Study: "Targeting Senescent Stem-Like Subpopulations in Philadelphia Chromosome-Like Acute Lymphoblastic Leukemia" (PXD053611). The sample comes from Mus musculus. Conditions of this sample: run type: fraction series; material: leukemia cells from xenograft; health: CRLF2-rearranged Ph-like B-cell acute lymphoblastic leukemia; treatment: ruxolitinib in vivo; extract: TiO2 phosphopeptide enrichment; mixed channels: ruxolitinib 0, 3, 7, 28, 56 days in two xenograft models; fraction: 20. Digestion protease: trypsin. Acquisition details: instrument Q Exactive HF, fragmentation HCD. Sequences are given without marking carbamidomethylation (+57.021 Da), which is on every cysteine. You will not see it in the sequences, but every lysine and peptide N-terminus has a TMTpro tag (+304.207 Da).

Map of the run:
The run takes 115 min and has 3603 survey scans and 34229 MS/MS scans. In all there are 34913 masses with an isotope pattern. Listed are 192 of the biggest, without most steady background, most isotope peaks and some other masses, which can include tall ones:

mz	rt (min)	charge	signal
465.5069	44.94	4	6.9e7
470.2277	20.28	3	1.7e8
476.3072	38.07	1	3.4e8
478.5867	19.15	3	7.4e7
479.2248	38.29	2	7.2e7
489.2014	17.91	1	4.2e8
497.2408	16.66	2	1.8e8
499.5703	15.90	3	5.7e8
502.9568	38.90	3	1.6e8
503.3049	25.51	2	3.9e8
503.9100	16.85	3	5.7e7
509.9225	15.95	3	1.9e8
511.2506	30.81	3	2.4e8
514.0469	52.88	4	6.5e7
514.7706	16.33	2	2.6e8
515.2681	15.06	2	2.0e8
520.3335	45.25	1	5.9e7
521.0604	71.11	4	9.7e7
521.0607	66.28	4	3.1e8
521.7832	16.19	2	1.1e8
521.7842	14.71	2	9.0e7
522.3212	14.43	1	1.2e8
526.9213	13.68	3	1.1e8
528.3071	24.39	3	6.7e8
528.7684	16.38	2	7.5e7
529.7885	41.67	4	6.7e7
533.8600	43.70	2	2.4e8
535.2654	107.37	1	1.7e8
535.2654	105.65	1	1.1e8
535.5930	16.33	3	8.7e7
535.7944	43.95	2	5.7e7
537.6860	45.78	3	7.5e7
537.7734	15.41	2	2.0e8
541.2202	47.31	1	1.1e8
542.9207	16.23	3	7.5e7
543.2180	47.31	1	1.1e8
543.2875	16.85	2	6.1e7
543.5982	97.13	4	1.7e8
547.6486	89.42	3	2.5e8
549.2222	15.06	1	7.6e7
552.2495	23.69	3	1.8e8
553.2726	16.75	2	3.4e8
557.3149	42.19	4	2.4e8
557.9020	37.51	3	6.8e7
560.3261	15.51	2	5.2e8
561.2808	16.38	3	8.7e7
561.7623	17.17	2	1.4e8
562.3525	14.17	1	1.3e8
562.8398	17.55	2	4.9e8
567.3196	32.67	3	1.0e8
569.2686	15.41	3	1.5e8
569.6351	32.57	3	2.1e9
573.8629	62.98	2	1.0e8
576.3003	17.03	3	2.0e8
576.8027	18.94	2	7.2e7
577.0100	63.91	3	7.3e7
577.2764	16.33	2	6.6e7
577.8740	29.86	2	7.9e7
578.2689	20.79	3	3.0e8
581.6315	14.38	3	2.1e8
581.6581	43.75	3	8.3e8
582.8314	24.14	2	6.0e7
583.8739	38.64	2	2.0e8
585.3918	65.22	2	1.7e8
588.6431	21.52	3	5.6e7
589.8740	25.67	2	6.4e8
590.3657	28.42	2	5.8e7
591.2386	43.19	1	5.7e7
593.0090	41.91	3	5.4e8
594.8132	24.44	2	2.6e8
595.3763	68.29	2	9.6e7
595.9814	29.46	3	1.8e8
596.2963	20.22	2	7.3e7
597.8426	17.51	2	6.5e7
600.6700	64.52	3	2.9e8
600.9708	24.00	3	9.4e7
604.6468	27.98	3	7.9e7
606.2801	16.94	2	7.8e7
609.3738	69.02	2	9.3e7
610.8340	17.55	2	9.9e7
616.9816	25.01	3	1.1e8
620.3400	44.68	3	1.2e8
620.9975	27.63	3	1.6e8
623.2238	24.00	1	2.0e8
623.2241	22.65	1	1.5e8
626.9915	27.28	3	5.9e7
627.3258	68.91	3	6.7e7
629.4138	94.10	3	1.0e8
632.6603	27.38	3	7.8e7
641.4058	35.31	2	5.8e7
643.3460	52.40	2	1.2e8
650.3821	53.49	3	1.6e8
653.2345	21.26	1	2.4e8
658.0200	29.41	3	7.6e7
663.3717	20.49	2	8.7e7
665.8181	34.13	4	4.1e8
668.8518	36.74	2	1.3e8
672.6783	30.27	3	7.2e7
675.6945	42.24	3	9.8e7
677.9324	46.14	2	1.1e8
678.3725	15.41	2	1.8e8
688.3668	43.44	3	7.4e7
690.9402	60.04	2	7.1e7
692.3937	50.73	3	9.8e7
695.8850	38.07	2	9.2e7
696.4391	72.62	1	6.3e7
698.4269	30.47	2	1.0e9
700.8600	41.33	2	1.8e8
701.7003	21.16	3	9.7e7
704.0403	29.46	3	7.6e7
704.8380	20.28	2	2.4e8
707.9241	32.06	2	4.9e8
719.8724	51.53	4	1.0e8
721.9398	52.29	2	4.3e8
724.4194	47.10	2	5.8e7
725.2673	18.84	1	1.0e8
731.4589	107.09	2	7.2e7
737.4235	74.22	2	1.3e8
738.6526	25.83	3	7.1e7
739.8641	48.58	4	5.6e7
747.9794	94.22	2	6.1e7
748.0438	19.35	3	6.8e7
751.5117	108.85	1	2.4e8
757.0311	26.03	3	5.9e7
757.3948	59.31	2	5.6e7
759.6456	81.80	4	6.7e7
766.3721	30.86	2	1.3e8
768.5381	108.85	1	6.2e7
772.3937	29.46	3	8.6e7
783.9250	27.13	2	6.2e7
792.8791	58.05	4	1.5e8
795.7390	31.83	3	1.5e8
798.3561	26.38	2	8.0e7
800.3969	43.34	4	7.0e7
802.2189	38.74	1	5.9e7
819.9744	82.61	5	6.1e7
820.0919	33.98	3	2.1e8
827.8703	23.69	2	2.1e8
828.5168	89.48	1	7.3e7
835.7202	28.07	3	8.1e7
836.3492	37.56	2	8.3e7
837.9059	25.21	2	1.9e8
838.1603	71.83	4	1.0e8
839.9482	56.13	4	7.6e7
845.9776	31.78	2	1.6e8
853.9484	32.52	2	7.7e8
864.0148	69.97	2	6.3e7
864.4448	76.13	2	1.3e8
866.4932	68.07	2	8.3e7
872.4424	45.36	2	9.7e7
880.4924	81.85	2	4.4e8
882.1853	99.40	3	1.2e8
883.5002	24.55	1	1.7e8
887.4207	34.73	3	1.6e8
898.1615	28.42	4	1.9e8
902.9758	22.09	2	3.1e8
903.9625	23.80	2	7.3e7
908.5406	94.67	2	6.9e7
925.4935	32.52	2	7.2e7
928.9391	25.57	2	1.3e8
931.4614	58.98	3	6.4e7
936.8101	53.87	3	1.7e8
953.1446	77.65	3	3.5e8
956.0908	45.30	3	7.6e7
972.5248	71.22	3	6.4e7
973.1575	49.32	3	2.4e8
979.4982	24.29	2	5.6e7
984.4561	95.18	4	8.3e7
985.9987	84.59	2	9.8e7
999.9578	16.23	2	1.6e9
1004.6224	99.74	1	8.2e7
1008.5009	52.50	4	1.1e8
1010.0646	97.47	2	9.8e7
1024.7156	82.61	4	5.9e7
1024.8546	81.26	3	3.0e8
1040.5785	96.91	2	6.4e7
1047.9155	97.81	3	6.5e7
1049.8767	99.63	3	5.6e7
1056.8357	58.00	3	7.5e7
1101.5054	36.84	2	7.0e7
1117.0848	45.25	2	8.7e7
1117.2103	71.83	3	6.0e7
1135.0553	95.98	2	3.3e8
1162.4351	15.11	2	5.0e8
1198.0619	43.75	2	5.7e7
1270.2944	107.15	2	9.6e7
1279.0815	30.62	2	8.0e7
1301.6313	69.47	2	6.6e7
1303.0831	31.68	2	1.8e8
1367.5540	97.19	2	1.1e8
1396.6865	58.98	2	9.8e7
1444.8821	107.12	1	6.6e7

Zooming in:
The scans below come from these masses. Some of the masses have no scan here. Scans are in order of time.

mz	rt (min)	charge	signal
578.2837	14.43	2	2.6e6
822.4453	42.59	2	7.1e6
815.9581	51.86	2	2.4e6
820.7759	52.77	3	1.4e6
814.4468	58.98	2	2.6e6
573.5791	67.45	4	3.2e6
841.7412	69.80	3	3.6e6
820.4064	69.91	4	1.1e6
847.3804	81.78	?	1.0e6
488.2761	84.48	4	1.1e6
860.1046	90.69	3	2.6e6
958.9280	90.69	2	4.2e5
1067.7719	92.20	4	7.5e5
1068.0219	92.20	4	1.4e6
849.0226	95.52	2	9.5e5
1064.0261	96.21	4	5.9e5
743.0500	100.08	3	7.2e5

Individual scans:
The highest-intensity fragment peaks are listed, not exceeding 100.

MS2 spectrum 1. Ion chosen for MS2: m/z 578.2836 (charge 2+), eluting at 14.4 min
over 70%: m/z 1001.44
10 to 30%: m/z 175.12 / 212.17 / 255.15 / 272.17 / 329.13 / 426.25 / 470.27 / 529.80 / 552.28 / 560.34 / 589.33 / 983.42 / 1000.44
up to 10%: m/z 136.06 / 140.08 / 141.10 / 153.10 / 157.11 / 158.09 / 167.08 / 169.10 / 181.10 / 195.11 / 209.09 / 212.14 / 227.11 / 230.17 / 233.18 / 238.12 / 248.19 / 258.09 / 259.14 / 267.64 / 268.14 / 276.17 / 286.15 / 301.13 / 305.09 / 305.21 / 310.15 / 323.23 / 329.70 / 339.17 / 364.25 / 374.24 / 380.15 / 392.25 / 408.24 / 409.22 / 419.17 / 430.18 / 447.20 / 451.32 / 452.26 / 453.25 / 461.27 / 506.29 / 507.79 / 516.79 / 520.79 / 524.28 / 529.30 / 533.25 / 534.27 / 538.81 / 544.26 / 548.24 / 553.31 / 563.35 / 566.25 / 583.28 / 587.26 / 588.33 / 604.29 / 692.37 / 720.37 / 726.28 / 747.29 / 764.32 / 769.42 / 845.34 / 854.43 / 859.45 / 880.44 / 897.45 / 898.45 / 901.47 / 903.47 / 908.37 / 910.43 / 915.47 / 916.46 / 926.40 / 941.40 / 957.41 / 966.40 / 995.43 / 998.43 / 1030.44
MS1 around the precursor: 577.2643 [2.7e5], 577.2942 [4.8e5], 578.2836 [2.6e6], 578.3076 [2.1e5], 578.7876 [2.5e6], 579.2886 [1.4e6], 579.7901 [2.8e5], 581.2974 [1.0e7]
Annotated peaks:
175.12 → y1 +R
276.17 → y2 +T
604.29 → y5 +PAC
764.32 → y6 +C
392.25 → b1 +S
552.28 → b2 +C
720.37 → b4 +PA
157.11 → y1-H2O
158.09 → y1-NH3
259.14 → y2-NH3
419.17 → y3-NH3
587.26 → y5-NH3
747.29 → y6-NH3
534.27 → b2-H2O
364.25 → a1
524.28 → a2
692.37 → a4
305.21 → intact tag
Shortlist:
1. SCPACTR | 0.95

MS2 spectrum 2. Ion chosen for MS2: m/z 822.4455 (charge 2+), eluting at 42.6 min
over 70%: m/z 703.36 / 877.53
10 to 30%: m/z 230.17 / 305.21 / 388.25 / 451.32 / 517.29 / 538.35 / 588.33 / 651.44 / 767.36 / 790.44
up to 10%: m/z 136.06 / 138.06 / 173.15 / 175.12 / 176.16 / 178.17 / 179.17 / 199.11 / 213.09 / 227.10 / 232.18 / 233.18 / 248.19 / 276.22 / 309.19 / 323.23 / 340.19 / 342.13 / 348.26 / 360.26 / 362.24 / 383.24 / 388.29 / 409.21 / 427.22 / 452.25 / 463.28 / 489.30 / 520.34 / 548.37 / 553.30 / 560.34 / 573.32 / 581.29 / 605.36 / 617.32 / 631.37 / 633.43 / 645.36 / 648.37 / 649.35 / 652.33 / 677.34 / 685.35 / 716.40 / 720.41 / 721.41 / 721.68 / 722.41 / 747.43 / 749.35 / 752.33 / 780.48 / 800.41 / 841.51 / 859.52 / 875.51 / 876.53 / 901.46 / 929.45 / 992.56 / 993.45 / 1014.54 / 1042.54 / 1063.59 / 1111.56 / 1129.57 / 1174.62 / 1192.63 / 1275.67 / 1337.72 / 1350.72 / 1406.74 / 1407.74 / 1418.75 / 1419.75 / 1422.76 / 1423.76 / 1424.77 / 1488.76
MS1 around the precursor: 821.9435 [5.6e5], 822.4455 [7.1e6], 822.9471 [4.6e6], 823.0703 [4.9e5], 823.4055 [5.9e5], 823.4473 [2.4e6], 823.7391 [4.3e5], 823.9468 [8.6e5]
Annotated peaks:
451.32 → y1 +K
538.35 → y2 +S
651.44 → y3 +L
780.48 → y4 +E
877.53 → y5 +P
992.56 → y6 +D
1063.59 → y7 +A
1192.63 → y8 +E
452.25 → b1 +M(+15.99)
581.29 → b2 +E
652.33 → b3 +A
767.36 → b4 +D
993.45 → b6 +PE
520.34 → y2-H2O
633.43 → y3-H2O
859.52 → y5-H2O
1174.62 → y8-H2O
517.29 → b2-CH4SO
588.33 → b3-CH4SO
703.36 → b4-CH4SO
749.35 → b4-H2O
800.41 → b5-CH4SO
929.45 → b6-CH4SO
1042.54 → b7-CH4SO
1129.57 → b8-CH4SO
553.30 → a2
790.44 → precursor-CH4SO^2
340.19 → internal-PEL
342.13 → internal-DPE
427.22 → internal-PELS
305.21 → intact tag
Shortlist:
1. M(+15.99)EADPELSK | 0.99

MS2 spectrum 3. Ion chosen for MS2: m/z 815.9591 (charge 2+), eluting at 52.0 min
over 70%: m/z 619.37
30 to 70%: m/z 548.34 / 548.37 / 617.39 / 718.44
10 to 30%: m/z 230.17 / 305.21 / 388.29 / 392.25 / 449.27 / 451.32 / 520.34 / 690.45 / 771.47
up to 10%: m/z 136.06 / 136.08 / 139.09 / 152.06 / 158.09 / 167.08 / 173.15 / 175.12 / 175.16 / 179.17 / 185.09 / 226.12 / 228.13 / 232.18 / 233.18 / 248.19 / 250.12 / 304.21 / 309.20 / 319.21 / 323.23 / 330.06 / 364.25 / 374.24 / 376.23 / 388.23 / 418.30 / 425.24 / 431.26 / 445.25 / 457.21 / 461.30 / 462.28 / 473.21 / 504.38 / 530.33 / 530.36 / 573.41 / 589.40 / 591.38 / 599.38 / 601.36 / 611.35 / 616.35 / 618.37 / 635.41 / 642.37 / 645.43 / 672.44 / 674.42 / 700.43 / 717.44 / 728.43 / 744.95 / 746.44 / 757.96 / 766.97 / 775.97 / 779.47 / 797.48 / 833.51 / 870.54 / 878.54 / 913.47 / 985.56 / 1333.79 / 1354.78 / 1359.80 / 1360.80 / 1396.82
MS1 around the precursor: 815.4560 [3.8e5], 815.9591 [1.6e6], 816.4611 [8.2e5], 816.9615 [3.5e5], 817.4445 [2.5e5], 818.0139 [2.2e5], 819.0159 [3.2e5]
Annotated peaks:
451.32 → y1 +K
548.37 → y2 +P
913.47 → y5 +PTS(+79.97)
392.25 → b1 +S
449.27 → b2 +G
548.34 → b3 +V
619.37 → b4 +A
718.44 → b5 +V
530.36 → y2-H2O
617.39 → y3-H3PO4
431.26 → b2-H2O
530.33 → b3-H2O
601.36 → b4-H2O
700.43 → b5-H2O
797.48 → b6-H2O
985.56 → b8-H3PO4
364.25 → a1
520.34 → a3
591.38 → a4
690.45 → a5
766.97 → precursor-H3PO4^2
228.13 → internal-GVA
305.21 → intact tag
Shortlist:
1. SGVAVPTS(+79.97)PK | 0.75
2. SGVAVPT(+79.97)SPK | 0.25
Too few site-determining ions to place the modification firmly.

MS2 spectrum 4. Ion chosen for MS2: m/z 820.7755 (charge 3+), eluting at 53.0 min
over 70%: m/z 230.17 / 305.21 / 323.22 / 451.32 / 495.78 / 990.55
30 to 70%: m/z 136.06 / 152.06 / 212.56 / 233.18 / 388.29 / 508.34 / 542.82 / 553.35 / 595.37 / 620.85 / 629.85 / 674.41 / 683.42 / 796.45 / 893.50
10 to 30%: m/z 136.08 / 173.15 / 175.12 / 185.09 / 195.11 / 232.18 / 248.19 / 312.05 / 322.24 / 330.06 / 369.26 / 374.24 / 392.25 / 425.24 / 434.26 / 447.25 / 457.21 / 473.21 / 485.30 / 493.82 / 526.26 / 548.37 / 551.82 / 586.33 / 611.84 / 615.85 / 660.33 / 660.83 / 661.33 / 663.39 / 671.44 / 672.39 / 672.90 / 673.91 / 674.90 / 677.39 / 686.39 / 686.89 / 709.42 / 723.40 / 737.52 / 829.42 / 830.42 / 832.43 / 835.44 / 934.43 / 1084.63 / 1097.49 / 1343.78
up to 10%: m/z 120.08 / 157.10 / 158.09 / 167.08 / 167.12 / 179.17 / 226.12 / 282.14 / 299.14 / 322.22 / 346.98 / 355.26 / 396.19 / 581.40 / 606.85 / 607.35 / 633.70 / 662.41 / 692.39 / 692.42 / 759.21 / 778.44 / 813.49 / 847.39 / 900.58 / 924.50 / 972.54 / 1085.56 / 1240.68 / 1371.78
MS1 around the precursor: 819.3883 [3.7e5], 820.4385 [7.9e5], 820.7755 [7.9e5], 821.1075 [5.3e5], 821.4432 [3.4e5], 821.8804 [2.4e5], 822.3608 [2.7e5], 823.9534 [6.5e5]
Annotated peaks:
451.32 → y1 +K
508.34 → y2 +G
595.37 → y3 +S
709.42 → y4 +N
796.45 → y5 +S
893.50 → y6 +P
447.25 → y6^2
990.55 → y7 +P
495.78 → y7^2
737.52 → b1 +K
369.26 → b1^2
900.58 → b2 +Y
832.43 → b9^2
692.39 → y4-NH3
778.44 → y5-H2O
972.54 → y7-H2O
485.30 → b3-H3PO4^2
1084.63 → b4-H3PO4
542.82 → b4-H3PO4^2
586.33 → b5-H3PO4^2
629.85 → b6-H3PO4^2
1371.78 → b7-H3PO4
686.39 → b7-H3PO4^2
282.14 → internal-PPS
299.14 → internal-PSN
396.19 → internal-PPSN
136.08 → Imm-Y
305.21 → intact tag
686.89 → b7-H3PO4^2 13C
Shortlist:
1. KYS(+79.97)DSSLPPSNSGK selected as M+1 | 0.95

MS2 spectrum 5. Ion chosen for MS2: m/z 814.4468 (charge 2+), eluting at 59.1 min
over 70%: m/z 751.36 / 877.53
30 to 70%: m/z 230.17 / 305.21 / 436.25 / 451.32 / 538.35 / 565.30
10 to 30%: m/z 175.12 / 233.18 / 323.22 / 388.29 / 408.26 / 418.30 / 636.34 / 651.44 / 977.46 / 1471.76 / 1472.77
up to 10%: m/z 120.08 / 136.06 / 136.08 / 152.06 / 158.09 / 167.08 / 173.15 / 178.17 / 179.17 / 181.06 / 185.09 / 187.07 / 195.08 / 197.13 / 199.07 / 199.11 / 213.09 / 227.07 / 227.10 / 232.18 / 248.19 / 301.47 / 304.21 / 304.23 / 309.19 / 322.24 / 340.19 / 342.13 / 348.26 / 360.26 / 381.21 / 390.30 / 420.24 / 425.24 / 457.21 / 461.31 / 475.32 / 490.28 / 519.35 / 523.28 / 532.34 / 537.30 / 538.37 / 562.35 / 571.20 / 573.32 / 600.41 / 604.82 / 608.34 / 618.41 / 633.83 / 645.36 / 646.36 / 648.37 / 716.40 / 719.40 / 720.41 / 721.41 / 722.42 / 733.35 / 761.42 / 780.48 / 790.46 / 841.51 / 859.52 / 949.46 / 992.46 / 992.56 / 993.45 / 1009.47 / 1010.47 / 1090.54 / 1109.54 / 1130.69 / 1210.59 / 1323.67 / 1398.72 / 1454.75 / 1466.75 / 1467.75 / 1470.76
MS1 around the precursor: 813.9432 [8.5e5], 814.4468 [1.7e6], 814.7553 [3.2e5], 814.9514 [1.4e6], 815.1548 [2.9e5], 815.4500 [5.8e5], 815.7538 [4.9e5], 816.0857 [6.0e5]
Against scan 2, the neutral mass is about 16.00 Da lighter. Recurring here: that scan's y1, y2, y3, y4, y5 and y6. Moved by the same mass: that scan's b1 to 436.25, b2 to 565.30, b3 to 636.34, b4 to 751.36, b6 to 977.46.
Annotated peaks:
451.32 → y1 +K
538.35 → y2 +S
651.44 → y3 +L
780.48 → y4 +E
877.53 → y5 +P
992.56 → y6 +D
436.25 → b1 +M
565.30 → b2 +E
636.34 → b3 +A
751.36 → b4 +D
977.46 → b6 +PE
1090.54 → b7 +L
859.52 → y5-H2O
733.35 → b4-H2O
408.26 → a1
537.30 → a2
608.34 → a3
949.46 → a6
185.09 → internal-DP-CO
187.07 → internal-AD
199.11 → internal-PE-CO
213.09 → internal-DP
227.10 → internal-PE
340.19 → internal-PEL
342.13 → internal-DPE
305.21 → intact tag
Shortlist:
1. MEADPELSK | 0.99

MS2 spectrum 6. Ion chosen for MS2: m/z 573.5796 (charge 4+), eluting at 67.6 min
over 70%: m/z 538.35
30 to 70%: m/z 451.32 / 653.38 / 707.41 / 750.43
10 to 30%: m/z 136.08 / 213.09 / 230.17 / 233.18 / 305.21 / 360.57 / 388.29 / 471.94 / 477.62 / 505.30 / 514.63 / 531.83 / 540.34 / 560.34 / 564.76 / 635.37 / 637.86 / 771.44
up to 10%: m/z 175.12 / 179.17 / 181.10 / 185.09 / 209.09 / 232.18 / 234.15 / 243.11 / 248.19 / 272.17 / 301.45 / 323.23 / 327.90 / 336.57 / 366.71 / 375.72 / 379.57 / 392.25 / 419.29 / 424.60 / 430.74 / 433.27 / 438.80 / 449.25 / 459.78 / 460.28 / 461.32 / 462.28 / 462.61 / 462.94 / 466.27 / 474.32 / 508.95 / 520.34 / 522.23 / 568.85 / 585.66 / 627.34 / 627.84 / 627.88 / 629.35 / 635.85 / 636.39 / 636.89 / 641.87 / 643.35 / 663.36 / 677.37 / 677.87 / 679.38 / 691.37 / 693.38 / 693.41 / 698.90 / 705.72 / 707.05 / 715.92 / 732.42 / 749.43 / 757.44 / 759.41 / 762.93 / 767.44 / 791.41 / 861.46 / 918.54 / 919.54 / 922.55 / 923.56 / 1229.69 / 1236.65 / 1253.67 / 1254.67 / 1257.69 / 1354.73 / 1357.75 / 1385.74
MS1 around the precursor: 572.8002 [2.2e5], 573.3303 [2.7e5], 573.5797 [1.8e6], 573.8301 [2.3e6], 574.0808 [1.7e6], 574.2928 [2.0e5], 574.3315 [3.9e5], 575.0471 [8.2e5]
Annotated peaks:
451.32 → y1 +K
538.35 → y2 +S
653.38 → y3 +D
750.43 → y4 +P
375.72 → y4^2
461.32 → b1 +R
540.34 → b4^2 +KAD
360.57 → b4^3
568.85 → b5^2 +G
379.57 → b5^3
707.41 → b7^2 +YN
471.94 → b7^3
771.44 → b8^2 +Q
514.63 → b8^3
520.34 → y2-H2O
635.37 → y3-H2O
732.42 → y4-H2O
366.71 → y4-H2O^2
861.46 → y5-NH3
430.74 → y5-H2O^2
438.80 → b2-NH3^2
474.32 → b3-NH3^2
531.83 → b4-NH3^2
560.34 → b5-NH3^2
641.87 → b6-NH3^2
698.90 → b7-NH3^2
762.93 → b8-NH3^2
185.09 → internal-PD-CO
213.09 → internal-PD
243.11 → internal-NQ
136.08 → Imm-Y
305.21 → intact tag
Shortlist:
1. RKADGYNQPDSK | 0.99

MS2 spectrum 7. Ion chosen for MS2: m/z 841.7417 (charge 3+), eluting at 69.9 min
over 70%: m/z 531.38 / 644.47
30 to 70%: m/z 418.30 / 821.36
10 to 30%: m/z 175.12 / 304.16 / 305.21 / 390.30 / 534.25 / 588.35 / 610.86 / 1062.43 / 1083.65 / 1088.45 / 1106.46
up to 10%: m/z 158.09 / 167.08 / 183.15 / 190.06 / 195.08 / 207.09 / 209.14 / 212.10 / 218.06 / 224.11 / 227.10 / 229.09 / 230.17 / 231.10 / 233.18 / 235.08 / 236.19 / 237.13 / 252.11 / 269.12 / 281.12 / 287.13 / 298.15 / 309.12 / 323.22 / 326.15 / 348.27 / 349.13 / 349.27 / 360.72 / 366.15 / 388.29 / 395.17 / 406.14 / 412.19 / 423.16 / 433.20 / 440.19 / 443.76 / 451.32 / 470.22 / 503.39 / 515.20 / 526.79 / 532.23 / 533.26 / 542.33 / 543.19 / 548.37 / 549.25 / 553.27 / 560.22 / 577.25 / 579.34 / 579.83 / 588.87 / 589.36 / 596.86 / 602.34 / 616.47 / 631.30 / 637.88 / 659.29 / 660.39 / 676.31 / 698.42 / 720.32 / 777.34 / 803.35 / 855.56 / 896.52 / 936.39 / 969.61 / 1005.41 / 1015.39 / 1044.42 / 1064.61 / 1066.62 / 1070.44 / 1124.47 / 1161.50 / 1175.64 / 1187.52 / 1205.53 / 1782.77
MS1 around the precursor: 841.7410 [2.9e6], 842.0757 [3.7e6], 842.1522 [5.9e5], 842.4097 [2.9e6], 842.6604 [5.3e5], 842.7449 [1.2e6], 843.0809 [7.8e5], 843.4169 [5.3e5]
Annotated peaks:
175.12 → y1 +R
304.16 → y2 +E
433.20 → y3 +E
534.25 → y4 +T
720.32 → y6 +GE
821.36 → y7 +T
936.39 → y8 +D
418.30 → b1 +I
531.38 → b2 +L
644.47 → b3 +L
855.56 → b5 +PN
969.61 → b6 +N
1083.65 → b7 +N
610.86 → b8^2 +H
660.39 → b9^2 +V
158.09 → y1-NH3
287.13 → y2-NH3
803.35 → y7-H2O
1005.41 → y9-H3PO4
543.19 → y9-H2O^2
1106.46 → y10-H3PO4
1205.53 → y11-H3PO4
1066.62 → b7-NH3
602.34 → b8-NH3^2
390.30 → a1
503.39 → a2
616.47 → a3
209.14 → internal-HV-CO
212.10 → internal-PN
224.11 → internal-NH-CO
229.09 → internal-NN
231.10 → internal-ET
237.13 → internal-HV
252.11 → internal-NH
326.15 → internal-PNN
366.15 → internal-NNH
440.19 → internal-PNNN
577.25 → internal-PNNNH
676.31 → internal-PNNNHV
305.21 → intact tag
Shortlist:
1. ILLPNNNHVTS(+79.97)DTGETEER | 0.85
2. ILLPNNNHVT(+79.97)SDTGETEER | 0.10
Too few site-determining ions to place the modification firmly.

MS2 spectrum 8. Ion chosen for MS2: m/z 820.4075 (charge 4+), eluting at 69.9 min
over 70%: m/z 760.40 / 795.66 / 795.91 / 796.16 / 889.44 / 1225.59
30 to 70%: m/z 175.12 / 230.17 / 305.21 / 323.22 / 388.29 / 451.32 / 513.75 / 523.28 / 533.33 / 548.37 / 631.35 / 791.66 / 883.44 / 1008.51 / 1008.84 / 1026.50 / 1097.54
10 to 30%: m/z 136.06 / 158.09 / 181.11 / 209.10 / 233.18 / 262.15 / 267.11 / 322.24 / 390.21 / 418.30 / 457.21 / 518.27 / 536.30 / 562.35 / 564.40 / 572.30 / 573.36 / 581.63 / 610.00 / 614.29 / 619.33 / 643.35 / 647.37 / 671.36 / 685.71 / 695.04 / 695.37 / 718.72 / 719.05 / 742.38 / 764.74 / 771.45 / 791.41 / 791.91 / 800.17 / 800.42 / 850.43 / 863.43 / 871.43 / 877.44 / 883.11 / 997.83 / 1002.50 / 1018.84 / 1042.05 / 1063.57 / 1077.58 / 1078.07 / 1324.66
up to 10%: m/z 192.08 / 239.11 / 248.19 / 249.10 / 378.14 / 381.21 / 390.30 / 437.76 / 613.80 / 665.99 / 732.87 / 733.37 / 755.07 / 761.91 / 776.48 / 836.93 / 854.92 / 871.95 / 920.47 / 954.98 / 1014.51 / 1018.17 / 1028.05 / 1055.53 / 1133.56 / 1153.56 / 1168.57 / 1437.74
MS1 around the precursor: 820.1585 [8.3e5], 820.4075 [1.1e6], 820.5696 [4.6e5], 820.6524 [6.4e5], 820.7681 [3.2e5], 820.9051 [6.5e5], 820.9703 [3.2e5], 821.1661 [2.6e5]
Annotated peaks:
175.12 → y1 +R
262.15 → y2 +S
390.21 → y3 +Q
518.27 → y4 +Q
631.35 → y5 +L
760.40 → y6 +E
889.44 → y7 +E
1026.50 → y8 +H
513.75 → y8^2
1097.54 → y9 +A
1168.57 → y10 +A
1225.59 → y11 +G
1324.66 → y12 +V
1437.74 → y13 +L
954.98 → y17^2
418.30 → b1 +L
533.33 → b2 +D
647.37 → b3 +N
437.76 → b5^2 +AR
614.29 → b13^3
1055.53 → b16^2 +LVG
158.09 → y1-NH3
742.38 → y6-H2O
871.43 → y7-H2O
1153.56 → y21-H3PO4^2
536.30 → b7-H3PO4^2
871.95 → b13-H3PO4^2
1042.05 → b17-H3PO4^2
1077.58 → b18-H3PO4^2
390.30 → a1
795.66 → precursor-H3PO4^4
181.11 → internal-AH-CO
209.10 → internal-AH
239.11 → internal-HE-CO
249.10 → internal-HE-H2O
267.11 → internal-HE
305.21 → intact tag
795.91 → precursor-H3PO4^4 13C
796.16 → precursor-H3PO4^4 13C2
1078.07 → b18-H3PO4^2 13C
Shortlist:
1. LDNARQS(+79.97)AERNSNLVGAAHEELQQSR selected as M+1 | 0.95

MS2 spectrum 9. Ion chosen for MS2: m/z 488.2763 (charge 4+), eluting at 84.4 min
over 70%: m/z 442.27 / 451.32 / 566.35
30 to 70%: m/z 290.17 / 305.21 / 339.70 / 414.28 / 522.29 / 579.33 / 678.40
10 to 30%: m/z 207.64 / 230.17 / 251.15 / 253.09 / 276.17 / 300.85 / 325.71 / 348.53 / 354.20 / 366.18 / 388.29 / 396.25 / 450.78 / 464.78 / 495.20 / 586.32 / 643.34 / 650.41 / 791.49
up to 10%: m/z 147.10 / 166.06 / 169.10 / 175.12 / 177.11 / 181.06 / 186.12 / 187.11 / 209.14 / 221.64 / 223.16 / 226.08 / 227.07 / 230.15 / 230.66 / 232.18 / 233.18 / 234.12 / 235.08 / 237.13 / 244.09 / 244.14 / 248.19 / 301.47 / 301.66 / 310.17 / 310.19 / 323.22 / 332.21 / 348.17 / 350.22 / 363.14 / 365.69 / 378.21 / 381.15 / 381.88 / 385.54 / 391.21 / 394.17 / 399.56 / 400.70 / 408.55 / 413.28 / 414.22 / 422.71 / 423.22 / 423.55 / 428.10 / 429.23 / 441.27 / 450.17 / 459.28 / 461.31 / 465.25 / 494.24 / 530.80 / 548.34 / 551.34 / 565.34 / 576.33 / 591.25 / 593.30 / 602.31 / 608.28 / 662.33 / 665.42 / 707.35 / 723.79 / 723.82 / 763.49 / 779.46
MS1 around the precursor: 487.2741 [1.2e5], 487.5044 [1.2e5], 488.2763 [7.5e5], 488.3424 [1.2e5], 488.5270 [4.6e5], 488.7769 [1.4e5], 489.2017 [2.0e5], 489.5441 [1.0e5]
Annotated peaks:
451.32 → y1 +K
566.35 → y2 +D
665.42 → y3 +V
779.46 → y4 +N
442.27 → b1 +H
221.64 → b1^2
579.33 → b2 +H
290.17 → b2^2
678.40 → b3 +V
339.70 → b3^2
791.49 → b4 +L
396.25 → b4^2
464.78 → b5^2 +H
310.19 → b5^3
522.29 → b6^2 +D
348.53 → b6^3
586.32 → b7^2 +Q
391.21 → b7^3
643.34 → b8^2 +N
429.23 → b8^3
548.34 → y2-H2O
414.28 → a1
551.34 → a2
650.41 → a3
763.49 → a4
209.14 → internal-HV-CO
223.16 → internal-LH-CO
237.13 → internal-HV
244.09 → internal-DQ
251.15 → internal-LH
253.09 → internal-HD
350.22 → internal-HVL
366.18 → internal-LHD
381.15 → internal-HDQ
465.25 → internal-VLHD
494.24 → internal-LHDQ
495.20 → internal-HDQN
305.21 → intact tag
Shortlist:
1. HHVLHDQNVDK | 0.99

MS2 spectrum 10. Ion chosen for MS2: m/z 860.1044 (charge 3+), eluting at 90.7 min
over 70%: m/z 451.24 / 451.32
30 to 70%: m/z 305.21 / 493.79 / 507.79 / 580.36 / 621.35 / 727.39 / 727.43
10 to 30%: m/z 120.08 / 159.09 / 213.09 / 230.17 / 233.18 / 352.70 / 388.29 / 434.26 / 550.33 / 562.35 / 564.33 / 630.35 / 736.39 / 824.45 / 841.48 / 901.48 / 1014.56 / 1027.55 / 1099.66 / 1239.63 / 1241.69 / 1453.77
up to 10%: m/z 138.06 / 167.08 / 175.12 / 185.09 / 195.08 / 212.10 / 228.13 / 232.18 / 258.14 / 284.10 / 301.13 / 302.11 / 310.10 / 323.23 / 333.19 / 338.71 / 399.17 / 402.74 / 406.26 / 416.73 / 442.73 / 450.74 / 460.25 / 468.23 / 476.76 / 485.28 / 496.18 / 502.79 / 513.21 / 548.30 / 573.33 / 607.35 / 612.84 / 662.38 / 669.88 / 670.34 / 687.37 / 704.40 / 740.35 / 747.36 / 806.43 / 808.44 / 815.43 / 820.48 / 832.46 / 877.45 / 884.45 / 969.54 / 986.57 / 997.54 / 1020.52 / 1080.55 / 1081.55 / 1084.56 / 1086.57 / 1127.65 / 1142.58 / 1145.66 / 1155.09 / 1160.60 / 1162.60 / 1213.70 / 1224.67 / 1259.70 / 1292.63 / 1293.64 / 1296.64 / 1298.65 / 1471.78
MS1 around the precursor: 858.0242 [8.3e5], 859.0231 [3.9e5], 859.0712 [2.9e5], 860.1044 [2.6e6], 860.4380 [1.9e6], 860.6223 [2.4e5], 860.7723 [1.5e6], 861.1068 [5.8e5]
Annotated peaks:
451.32 → y1 +K
580.36 → y2 +E
727.43 → y3 +F
841.48 → y4 +N
1027.55 → y5 +W
1142.58 → y6 +D
1239.63 → y7 +P
434.26 → b1 +E
548.30 → b2 +N
704.40 → b3 +R
352.70 → b3^2
832.46 → b4 +Q
416.73 → b4^2
670.34 → b8^2
562.35 → y2-H2O
824.45 → y4-NH3
687.37 → b3-NH3
815.43 → b4-NH3
901.48 → b5-H3PO4
451.24 → b5-H3PO4^2
1014.56 → b6-H3PO4
507.79 → b6-H3PO4^2
1127.65 → b7-H3PO4
564.33 → b7-H3PO4^2
1241.69 → b8-H3PO4
621.35 → b8-H3PO4^2
669.88 → b9-H3PO4^2
1453.77 → b10-H3PO4
727.39 → b10-H3PO4^2
877.45 → b12-H3PO4^2
406.26 → a1
185.09 → internal-PD-CO
212.10 → internal-NP
213.09 → internal-PD
228.13 → internal-IN
301.13 → internal-WN
302.11 → internal-DW
399.17 → internal-PDW
513.21 → internal-NPDW
120.08 → Imm-F
159.09 → Imm-W
305.21 → intact tag
Shortlist:
1. ENRQS(+79.97)IINPDWNFEK | 0.99

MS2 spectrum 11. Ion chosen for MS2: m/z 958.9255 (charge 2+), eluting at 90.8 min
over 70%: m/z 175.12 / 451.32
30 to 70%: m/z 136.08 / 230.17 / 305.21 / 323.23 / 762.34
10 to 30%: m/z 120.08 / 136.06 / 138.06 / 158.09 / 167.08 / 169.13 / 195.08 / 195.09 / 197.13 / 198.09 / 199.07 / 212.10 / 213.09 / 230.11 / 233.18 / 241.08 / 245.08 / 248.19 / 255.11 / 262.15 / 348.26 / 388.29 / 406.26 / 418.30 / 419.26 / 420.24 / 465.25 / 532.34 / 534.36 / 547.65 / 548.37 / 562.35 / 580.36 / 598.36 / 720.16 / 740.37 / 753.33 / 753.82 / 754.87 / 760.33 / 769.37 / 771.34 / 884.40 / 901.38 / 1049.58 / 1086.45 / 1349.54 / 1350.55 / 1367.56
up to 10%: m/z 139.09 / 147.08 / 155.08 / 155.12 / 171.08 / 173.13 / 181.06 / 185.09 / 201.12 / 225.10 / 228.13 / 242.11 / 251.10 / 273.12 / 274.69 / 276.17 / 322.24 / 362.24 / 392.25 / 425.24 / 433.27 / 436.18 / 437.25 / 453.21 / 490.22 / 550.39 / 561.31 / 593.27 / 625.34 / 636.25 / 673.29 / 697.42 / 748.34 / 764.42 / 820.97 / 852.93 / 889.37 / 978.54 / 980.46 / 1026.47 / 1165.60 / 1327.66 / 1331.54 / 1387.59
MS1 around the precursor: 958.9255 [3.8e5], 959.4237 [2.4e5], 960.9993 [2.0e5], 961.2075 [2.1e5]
Annotated peaks: no ion series assigned
Shortlist: no peptide assigned

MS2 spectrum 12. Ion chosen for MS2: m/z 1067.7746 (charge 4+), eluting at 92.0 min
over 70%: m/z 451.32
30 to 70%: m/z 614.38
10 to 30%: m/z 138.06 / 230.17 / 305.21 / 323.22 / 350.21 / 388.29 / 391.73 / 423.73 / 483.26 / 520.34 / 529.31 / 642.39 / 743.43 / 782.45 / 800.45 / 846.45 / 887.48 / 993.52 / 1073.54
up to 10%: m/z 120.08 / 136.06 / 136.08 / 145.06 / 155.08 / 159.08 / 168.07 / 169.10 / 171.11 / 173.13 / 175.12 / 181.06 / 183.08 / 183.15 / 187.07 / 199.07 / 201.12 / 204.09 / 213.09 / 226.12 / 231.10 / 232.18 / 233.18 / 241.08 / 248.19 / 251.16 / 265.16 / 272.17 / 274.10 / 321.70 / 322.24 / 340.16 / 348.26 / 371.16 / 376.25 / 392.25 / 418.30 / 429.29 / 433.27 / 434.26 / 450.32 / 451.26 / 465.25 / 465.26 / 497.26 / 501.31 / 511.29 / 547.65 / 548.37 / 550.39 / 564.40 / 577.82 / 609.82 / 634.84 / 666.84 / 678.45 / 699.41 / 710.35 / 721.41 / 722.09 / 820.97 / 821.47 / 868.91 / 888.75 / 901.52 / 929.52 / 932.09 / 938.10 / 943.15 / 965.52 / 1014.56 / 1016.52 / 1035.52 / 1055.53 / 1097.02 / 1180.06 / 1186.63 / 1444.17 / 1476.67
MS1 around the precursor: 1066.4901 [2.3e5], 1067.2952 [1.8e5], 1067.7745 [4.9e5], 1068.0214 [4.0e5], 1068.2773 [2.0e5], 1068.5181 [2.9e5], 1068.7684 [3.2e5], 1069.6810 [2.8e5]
Annotated peaks:
451.32 → y1 +K
614.38 → y2 +Y
743.43 → y3 +E
800.45 → y4 +G
887.48 → y5 +S
1016.52 → y6 +E
1073.54 → y7 +G
1186.63 → y8 +L
392.25 → b1 +S
529.31 → b2 +H
265.16 → b2^2
642.39 → b3 +L
321.70 → b3^2
699.41 → b4 +G
350.21 → b4^2
846.45 → b5 +M(+15.99)
423.73 → b5^2
993.52 → b6 +F
497.26 → b6^2
609.82 → b8^2 +PQ
666.84 → b9^2 +N
710.35 → b10^2 +S
868.91 → b13^2 +TSE
1097.02 → b17^2
1055.53 → y7-H2O
511.29 → b2-H2O
782.45 → b5-CH4SO
929.52 → b6-CH4SO
1476.67 → b25-NH3^2
501.31 → a2
965.52 → a6
145.06 → internal-SG
159.08 → internal-TG
171.11 → internal-LG
173.13 → internal-SI-CO
187.07 → internal-GE
201.12 → internal-SI
213.09 → internal-TE-H2O
226.12 → internal-PQ
231.10 → internal-TE
274.10 → internal-GES
340.16 → internal-PQN
120.08 → Imm-F
136.08 → Imm-Y
305.21 → intact tag
Shortlist:
1. SHLGM(+15.99)FPQNSTSEANRDTETGTEASILGESGEYK | 0.99

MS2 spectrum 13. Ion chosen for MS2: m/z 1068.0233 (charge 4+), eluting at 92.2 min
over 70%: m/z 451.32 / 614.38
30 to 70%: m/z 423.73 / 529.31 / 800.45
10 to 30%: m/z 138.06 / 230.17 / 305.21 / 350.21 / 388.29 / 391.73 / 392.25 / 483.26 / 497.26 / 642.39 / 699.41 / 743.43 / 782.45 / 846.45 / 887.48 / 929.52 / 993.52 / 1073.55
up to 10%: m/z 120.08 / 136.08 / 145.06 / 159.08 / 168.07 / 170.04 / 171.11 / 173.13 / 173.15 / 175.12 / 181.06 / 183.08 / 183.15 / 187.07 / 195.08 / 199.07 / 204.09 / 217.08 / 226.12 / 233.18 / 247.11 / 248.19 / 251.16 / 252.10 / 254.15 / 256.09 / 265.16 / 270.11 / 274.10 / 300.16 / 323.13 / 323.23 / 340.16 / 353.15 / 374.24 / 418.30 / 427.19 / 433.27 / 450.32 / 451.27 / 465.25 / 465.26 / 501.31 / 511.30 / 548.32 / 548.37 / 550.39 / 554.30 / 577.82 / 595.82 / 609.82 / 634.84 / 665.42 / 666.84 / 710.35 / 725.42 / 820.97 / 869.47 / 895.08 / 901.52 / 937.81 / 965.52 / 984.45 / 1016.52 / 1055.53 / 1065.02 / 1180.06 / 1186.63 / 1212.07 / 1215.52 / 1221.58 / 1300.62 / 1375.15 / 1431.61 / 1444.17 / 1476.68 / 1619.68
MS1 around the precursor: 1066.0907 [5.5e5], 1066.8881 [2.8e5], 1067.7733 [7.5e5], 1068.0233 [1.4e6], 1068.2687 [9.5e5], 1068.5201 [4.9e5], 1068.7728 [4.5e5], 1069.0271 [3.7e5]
Annotated peaks:
451.32 → y1 +K
614.38 → y2 +Y
743.43 → y3 +E
800.45 → y4 +G
887.48 → y5 +S
1016.52 → y6 +E
1073.55 → y7 +G
1186.63 → y8 +L
392.25 → b1 +S
529.31 → b2 +H
265.16 → b2^2
642.39 → b3 +L
699.41 → b4 +G
350.21 → b4^2
846.45 → b5 +M(+15.99)
423.73 → b5^2
993.52 → b6 +F
497.26 → b6^2
609.82 → b8^2 +PQ
666.84 → b9^2 +N
710.35 → b10^2 +S
1212.07 → b19^2
725.42 → y3-H2O
869.47 → y5-H2O
1055.53 → y7-H2O
511.30 → b2-H2O
782.45 → b5-CH4SO
929.52 → b6-CH4SO
1476.68 → b25-NH3^2
501.31 → a2
965.52 → a6
145.06 → internal-SG
159.08 → internal-TG
171.11 → internal-LG
187.07 → internal-GE
199.07 → internal-SE-H2O
217.08 → internal-SE
226.12 → internal-PQ
256.09 → internal-GES-H2O
274.10 → internal-GES
300.16 → internal-LGE
340.16 → internal-PQN
427.19 → internal-PQNS
120.08 → Imm-F
136.08 → Imm-Y
305.21 → intact tag
Shortlist:
1. SHLGM(+15.99)FPQNSTSEANRDTETGTEASILGESGEYK selected as M+1 | 0.98

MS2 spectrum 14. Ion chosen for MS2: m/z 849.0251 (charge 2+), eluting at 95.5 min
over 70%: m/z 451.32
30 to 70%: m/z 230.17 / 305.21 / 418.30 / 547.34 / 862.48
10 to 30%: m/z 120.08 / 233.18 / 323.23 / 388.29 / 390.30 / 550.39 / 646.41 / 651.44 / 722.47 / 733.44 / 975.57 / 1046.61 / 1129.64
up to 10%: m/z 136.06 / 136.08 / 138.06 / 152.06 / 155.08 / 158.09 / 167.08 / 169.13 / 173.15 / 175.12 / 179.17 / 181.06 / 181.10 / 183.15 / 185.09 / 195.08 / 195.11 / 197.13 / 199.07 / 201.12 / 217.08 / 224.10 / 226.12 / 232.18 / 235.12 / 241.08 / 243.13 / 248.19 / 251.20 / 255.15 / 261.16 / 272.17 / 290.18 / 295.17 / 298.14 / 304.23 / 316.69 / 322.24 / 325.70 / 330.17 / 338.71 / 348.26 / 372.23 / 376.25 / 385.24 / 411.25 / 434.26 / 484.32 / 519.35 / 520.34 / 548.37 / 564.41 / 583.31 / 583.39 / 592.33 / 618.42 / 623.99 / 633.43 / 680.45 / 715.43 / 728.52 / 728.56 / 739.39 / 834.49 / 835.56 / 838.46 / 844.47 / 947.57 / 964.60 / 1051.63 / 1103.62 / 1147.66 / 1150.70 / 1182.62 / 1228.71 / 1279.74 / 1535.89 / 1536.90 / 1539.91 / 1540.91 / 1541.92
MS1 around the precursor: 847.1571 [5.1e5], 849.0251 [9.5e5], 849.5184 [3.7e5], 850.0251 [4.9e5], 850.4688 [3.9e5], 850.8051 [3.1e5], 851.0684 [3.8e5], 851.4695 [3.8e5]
Annotated peaks:
451.32 → y1 +K
550.39 → y2 +V
651.44 → y3 +T
722.47 → y4 +A
835.56 → y5 +L
964.60 → y6 +E
1051.63 → y7 +S
1150.70 → y8 +V
1279.74 → y9 +E
418.30 → b1 +L
547.34 → b2 +E
646.41 → b3 +V
733.44 → b4 +S
862.48 → b5 +E
975.57 → b6 +L
1046.61 → b7 +A
1147.66 → b8 +T
633.43 → y3-H2O
947.57 → y6-NH3
715.43 → b4-H2O
844.47 → b5-H2O
1129.64 → b8-H2O
1228.71 → b9-H2O
390.30 → a1
519.35 → a2
618.42 → a3
834.49 → a5
199.07 → internal-SE-H2O
201.12 → internal-TV
217.08 → internal-SE
243.13 → internal-EL
330.17 → internal-SEL
305.21 → intact tag
Shortlist:
1. LEVSELATVK | 0.99

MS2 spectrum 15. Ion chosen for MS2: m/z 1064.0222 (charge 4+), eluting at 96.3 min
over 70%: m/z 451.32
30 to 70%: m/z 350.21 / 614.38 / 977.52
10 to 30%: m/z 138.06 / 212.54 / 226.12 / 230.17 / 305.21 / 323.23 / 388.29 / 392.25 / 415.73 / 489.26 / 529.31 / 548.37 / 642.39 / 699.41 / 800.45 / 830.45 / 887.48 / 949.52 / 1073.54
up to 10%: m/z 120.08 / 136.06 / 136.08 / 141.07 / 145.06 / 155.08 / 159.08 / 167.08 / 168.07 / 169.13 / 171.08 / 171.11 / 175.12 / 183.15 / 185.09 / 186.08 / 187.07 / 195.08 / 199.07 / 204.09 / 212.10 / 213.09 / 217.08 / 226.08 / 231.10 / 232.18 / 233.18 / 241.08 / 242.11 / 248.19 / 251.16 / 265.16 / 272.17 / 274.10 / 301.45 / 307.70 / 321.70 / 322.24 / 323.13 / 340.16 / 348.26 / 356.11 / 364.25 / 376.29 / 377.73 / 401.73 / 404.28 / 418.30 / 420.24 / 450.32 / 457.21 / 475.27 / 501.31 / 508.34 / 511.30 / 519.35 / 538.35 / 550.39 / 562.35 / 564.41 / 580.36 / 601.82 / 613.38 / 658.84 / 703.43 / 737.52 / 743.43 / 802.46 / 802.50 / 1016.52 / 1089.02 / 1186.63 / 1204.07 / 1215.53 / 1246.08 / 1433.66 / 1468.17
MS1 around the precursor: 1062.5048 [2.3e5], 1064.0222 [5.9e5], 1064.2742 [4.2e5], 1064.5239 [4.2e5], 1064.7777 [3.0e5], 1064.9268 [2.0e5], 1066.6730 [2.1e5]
Annotated peaks:
451.32 → y1 +K
614.38 → y2 +Y
743.43 → y3 +E
800.45 → y4 +G
887.48 → y5 +S
1016.52 → y6 +E
1073.54 → y7 +G
1186.63 → y8 +L
392.25 → b1 +S
529.31 → b2 +H
265.16 → b2^2
642.39 → b3 +L
321.70 → b3^2
699.41 → b4 +G
350.21 → b4^2
830.45 → b5 +M
415.73 → b5^2
977.52 → b6 +F
489.26 → b6^2
601.82 → b8^2 +PQ
658.84 → b9^2 +N
1089.02 → b17^2
1204.07 → b19^2 +TE
1433.66 → b24^2
511.30 → b2-H2O
1246.08 → b20-NH3^2
1468.17 → b25-H2O^2
364.25 → a1
501.31 → a2
802.46 → a5
949.52 → a6
141.07 → internal-TG-H2O
145.06 → internal-SG
159.08 → internal-TG
171.11 → internal-LG
187.07 → internal-GE
199.07 → internal-SE-H2O
213.09 → internal-TE-H2O
217.08 → internal-SE
226.12 → internal-PQ
231.10 → internal-TE
274.10 → internal-GES
340.16 → internal-PQN
120.08 → Imm-F
136.08 → Imm-Y
305.21 → intact tag
Shortlist:
1. SHLGMFPQNSTSEANRDTETGTEASILGESGEYK selected as M+1 | 0.99

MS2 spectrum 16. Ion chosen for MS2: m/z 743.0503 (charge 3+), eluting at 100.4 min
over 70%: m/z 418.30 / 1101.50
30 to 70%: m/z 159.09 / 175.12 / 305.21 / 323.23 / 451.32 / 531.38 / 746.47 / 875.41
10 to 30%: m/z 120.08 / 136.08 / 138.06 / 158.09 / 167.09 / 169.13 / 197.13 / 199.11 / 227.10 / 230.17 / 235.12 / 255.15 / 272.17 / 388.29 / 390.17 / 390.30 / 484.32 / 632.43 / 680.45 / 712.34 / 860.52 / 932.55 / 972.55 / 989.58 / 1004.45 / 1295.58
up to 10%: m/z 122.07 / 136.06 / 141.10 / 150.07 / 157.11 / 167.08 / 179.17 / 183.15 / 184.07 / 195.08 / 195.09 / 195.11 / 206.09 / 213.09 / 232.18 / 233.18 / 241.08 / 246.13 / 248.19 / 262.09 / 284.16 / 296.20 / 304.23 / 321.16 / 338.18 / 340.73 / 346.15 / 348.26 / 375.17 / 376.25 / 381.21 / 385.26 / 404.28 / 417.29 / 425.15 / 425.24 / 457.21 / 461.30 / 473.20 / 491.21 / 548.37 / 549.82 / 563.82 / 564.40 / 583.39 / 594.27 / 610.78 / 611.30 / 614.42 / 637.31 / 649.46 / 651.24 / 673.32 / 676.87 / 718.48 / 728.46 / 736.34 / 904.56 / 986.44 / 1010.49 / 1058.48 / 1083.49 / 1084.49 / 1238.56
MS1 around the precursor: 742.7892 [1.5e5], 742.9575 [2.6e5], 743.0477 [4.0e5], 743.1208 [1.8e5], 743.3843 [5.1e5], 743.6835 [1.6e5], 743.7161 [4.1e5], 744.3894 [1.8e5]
Annotated peaks:
175.12 → y1 +R
338.18 → y2 +Y
611.30 → y4 +CI
712.34 → y5 +T
875.41 → y6 +Y
1004.45 → y7 +E
1101.50 → y8 +P
1238.56 → y9 +H
1295.58 → y10 +G
418.30 → b1 +I
531.38 → b2 +L
632.43 → b3 +T
746.47 → b4 +N
932.55 → b5 +W
989.58 → b6 +G
563.82 → b7^2 +H
676.87 → b9^2 +PE
157.11 → y1-H2O
158.09 → y1-NH3
321.16 → y2-NH3
594.27 → y4-NH3
986.44 → y7-H2O
1083.49 → y8-H2O
1084.49 → y8-NH3
610.78 → y9-H2O^2
614.42 → b3-H2O
728.46 → b4-H2O
972.55 → b6-NH3
390.30 → a1
718.48 → a4
904.56 → a5
167.09 → internal-GH-CO
195.09 → internal-GH
199.11 → internal-PE-CO
227.10 → internal-PE
235.12 → internal-HP
262.09 → internal-TC
375.17 → internal-TCI
390.17 → internal-PEY
425.15 → internal-YTC
491.21 → internal-PEYT
651.24 → internal-PEYTC
136.08 → Imm-Y
159.09 → Imm-W
305.21 → intact tag
Shortlist:
1. ILTNWGHPEYTCIYR | 0.99

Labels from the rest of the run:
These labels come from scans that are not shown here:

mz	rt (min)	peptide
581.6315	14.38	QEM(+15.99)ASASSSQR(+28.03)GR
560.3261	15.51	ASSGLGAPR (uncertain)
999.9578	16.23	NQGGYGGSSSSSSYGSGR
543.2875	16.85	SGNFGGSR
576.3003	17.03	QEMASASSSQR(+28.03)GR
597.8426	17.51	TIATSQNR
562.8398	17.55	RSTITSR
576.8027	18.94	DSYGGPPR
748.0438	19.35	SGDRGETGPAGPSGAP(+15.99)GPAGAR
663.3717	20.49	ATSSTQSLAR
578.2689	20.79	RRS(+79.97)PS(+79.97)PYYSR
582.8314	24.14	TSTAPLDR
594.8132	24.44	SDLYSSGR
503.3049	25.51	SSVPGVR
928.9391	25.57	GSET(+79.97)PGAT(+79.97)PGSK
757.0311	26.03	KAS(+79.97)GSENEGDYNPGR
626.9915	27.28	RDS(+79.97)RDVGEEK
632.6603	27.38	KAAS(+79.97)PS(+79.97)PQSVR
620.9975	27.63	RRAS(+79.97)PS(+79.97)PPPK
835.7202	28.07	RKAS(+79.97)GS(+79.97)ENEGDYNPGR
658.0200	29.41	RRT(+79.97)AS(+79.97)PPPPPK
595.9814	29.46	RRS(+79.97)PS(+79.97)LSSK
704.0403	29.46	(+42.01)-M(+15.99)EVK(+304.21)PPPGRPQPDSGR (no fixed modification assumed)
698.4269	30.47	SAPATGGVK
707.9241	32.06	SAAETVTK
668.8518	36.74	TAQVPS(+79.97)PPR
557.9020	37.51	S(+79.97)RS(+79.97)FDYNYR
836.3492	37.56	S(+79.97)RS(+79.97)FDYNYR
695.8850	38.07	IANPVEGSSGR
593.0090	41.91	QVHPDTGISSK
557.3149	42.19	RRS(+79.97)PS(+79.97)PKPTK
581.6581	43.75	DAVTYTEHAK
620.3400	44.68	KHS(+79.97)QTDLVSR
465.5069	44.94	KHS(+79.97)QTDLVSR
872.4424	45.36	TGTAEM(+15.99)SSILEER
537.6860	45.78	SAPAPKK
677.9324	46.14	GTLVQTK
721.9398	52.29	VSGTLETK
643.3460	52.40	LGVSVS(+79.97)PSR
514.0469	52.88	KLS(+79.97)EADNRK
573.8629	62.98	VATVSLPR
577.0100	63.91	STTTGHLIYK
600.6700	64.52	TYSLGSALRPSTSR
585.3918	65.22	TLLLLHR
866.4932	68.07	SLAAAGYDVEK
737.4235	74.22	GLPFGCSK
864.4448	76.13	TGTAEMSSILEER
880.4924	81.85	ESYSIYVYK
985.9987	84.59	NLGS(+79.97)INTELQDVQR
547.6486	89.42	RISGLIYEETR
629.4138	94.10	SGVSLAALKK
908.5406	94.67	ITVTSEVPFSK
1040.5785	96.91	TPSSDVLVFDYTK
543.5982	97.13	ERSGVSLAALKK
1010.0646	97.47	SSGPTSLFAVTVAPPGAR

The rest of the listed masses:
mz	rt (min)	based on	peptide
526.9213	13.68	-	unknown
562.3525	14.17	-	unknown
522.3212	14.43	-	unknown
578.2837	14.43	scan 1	SCPACTR
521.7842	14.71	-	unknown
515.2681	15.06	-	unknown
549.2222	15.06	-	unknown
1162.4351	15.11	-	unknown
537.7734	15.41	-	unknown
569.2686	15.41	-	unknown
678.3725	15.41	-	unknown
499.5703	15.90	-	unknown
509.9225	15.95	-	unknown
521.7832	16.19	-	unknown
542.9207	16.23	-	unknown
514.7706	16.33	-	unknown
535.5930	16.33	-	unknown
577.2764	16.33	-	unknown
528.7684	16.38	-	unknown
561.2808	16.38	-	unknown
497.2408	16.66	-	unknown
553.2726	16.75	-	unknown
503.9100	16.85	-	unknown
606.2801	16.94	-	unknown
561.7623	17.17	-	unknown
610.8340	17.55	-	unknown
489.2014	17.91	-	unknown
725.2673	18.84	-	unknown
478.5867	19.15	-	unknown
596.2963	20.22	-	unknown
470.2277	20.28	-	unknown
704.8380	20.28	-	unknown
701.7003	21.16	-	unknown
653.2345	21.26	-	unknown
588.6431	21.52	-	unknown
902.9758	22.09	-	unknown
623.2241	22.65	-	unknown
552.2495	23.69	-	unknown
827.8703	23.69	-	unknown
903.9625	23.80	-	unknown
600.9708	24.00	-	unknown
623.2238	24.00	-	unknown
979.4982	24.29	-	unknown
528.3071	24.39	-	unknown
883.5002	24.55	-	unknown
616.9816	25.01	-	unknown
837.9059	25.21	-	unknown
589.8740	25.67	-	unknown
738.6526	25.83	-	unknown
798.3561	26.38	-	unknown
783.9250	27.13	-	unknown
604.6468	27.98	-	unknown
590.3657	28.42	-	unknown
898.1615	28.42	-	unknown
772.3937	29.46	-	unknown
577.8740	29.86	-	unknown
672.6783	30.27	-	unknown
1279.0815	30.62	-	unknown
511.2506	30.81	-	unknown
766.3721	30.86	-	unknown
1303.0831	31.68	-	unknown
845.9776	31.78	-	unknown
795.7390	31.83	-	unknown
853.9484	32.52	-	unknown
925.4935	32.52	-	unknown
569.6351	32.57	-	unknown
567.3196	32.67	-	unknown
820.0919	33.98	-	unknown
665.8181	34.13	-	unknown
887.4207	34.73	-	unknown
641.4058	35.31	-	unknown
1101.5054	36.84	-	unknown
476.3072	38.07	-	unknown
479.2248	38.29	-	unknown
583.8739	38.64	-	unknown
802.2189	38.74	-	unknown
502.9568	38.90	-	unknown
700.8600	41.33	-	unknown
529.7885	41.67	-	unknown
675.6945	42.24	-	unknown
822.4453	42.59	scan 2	M(+15.99)EADPELSK
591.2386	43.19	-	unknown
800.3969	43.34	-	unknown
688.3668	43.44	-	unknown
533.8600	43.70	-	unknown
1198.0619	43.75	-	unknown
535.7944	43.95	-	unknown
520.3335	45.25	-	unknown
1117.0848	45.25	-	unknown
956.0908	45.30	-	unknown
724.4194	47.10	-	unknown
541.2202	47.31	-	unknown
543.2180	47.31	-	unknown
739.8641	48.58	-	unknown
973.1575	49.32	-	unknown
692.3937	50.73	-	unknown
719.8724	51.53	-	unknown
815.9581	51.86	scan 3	SGVAVPTS(+79.97)PK (site uncertain)
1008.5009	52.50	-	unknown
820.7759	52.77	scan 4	KYS(+79.97)DSSLPPSNSGK selected as M+1
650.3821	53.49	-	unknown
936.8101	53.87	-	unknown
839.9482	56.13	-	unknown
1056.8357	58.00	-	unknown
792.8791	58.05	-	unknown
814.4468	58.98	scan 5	MEADPELSK
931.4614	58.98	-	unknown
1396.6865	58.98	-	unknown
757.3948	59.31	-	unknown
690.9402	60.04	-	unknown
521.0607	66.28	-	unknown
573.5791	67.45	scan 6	RKADGYNQPDSK
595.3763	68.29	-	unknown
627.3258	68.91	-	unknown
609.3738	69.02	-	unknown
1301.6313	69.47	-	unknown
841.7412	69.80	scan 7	ILLPNNNHVTS(+79.97)DTGETEER (site uncertain)
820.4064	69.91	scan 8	LDNARQS(+79.97)AERNSNLVGAAHEELQQSR selected as M+1
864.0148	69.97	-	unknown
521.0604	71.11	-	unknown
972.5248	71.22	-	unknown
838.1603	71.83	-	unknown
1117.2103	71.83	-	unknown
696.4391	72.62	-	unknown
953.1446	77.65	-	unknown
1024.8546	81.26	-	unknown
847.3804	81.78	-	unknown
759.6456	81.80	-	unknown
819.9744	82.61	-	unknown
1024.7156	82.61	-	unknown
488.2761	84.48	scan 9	HHVLHDQNVDK
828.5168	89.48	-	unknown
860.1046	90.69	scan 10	ENRQS(+79.97)IINPDWNFEK
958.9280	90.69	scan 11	unknown
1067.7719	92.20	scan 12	SHLGM(+15.99)FPQNSTSEANRDTETGTEASILGESGEYK
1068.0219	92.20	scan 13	SHLGM(+15.99)FPQNSTSEANRDTETGTEASILGESGEYK selected as M+1
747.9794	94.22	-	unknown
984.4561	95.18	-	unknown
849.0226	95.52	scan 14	LEVSELATVK
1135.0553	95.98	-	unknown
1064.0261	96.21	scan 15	SHLGMFPQNSTSEANRDTETGTEASILGESGEYK selected as M+1
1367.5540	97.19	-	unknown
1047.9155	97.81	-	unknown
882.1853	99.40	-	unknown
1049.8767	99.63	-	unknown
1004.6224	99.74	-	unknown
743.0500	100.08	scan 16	ILTNWGHPEYTCIYR
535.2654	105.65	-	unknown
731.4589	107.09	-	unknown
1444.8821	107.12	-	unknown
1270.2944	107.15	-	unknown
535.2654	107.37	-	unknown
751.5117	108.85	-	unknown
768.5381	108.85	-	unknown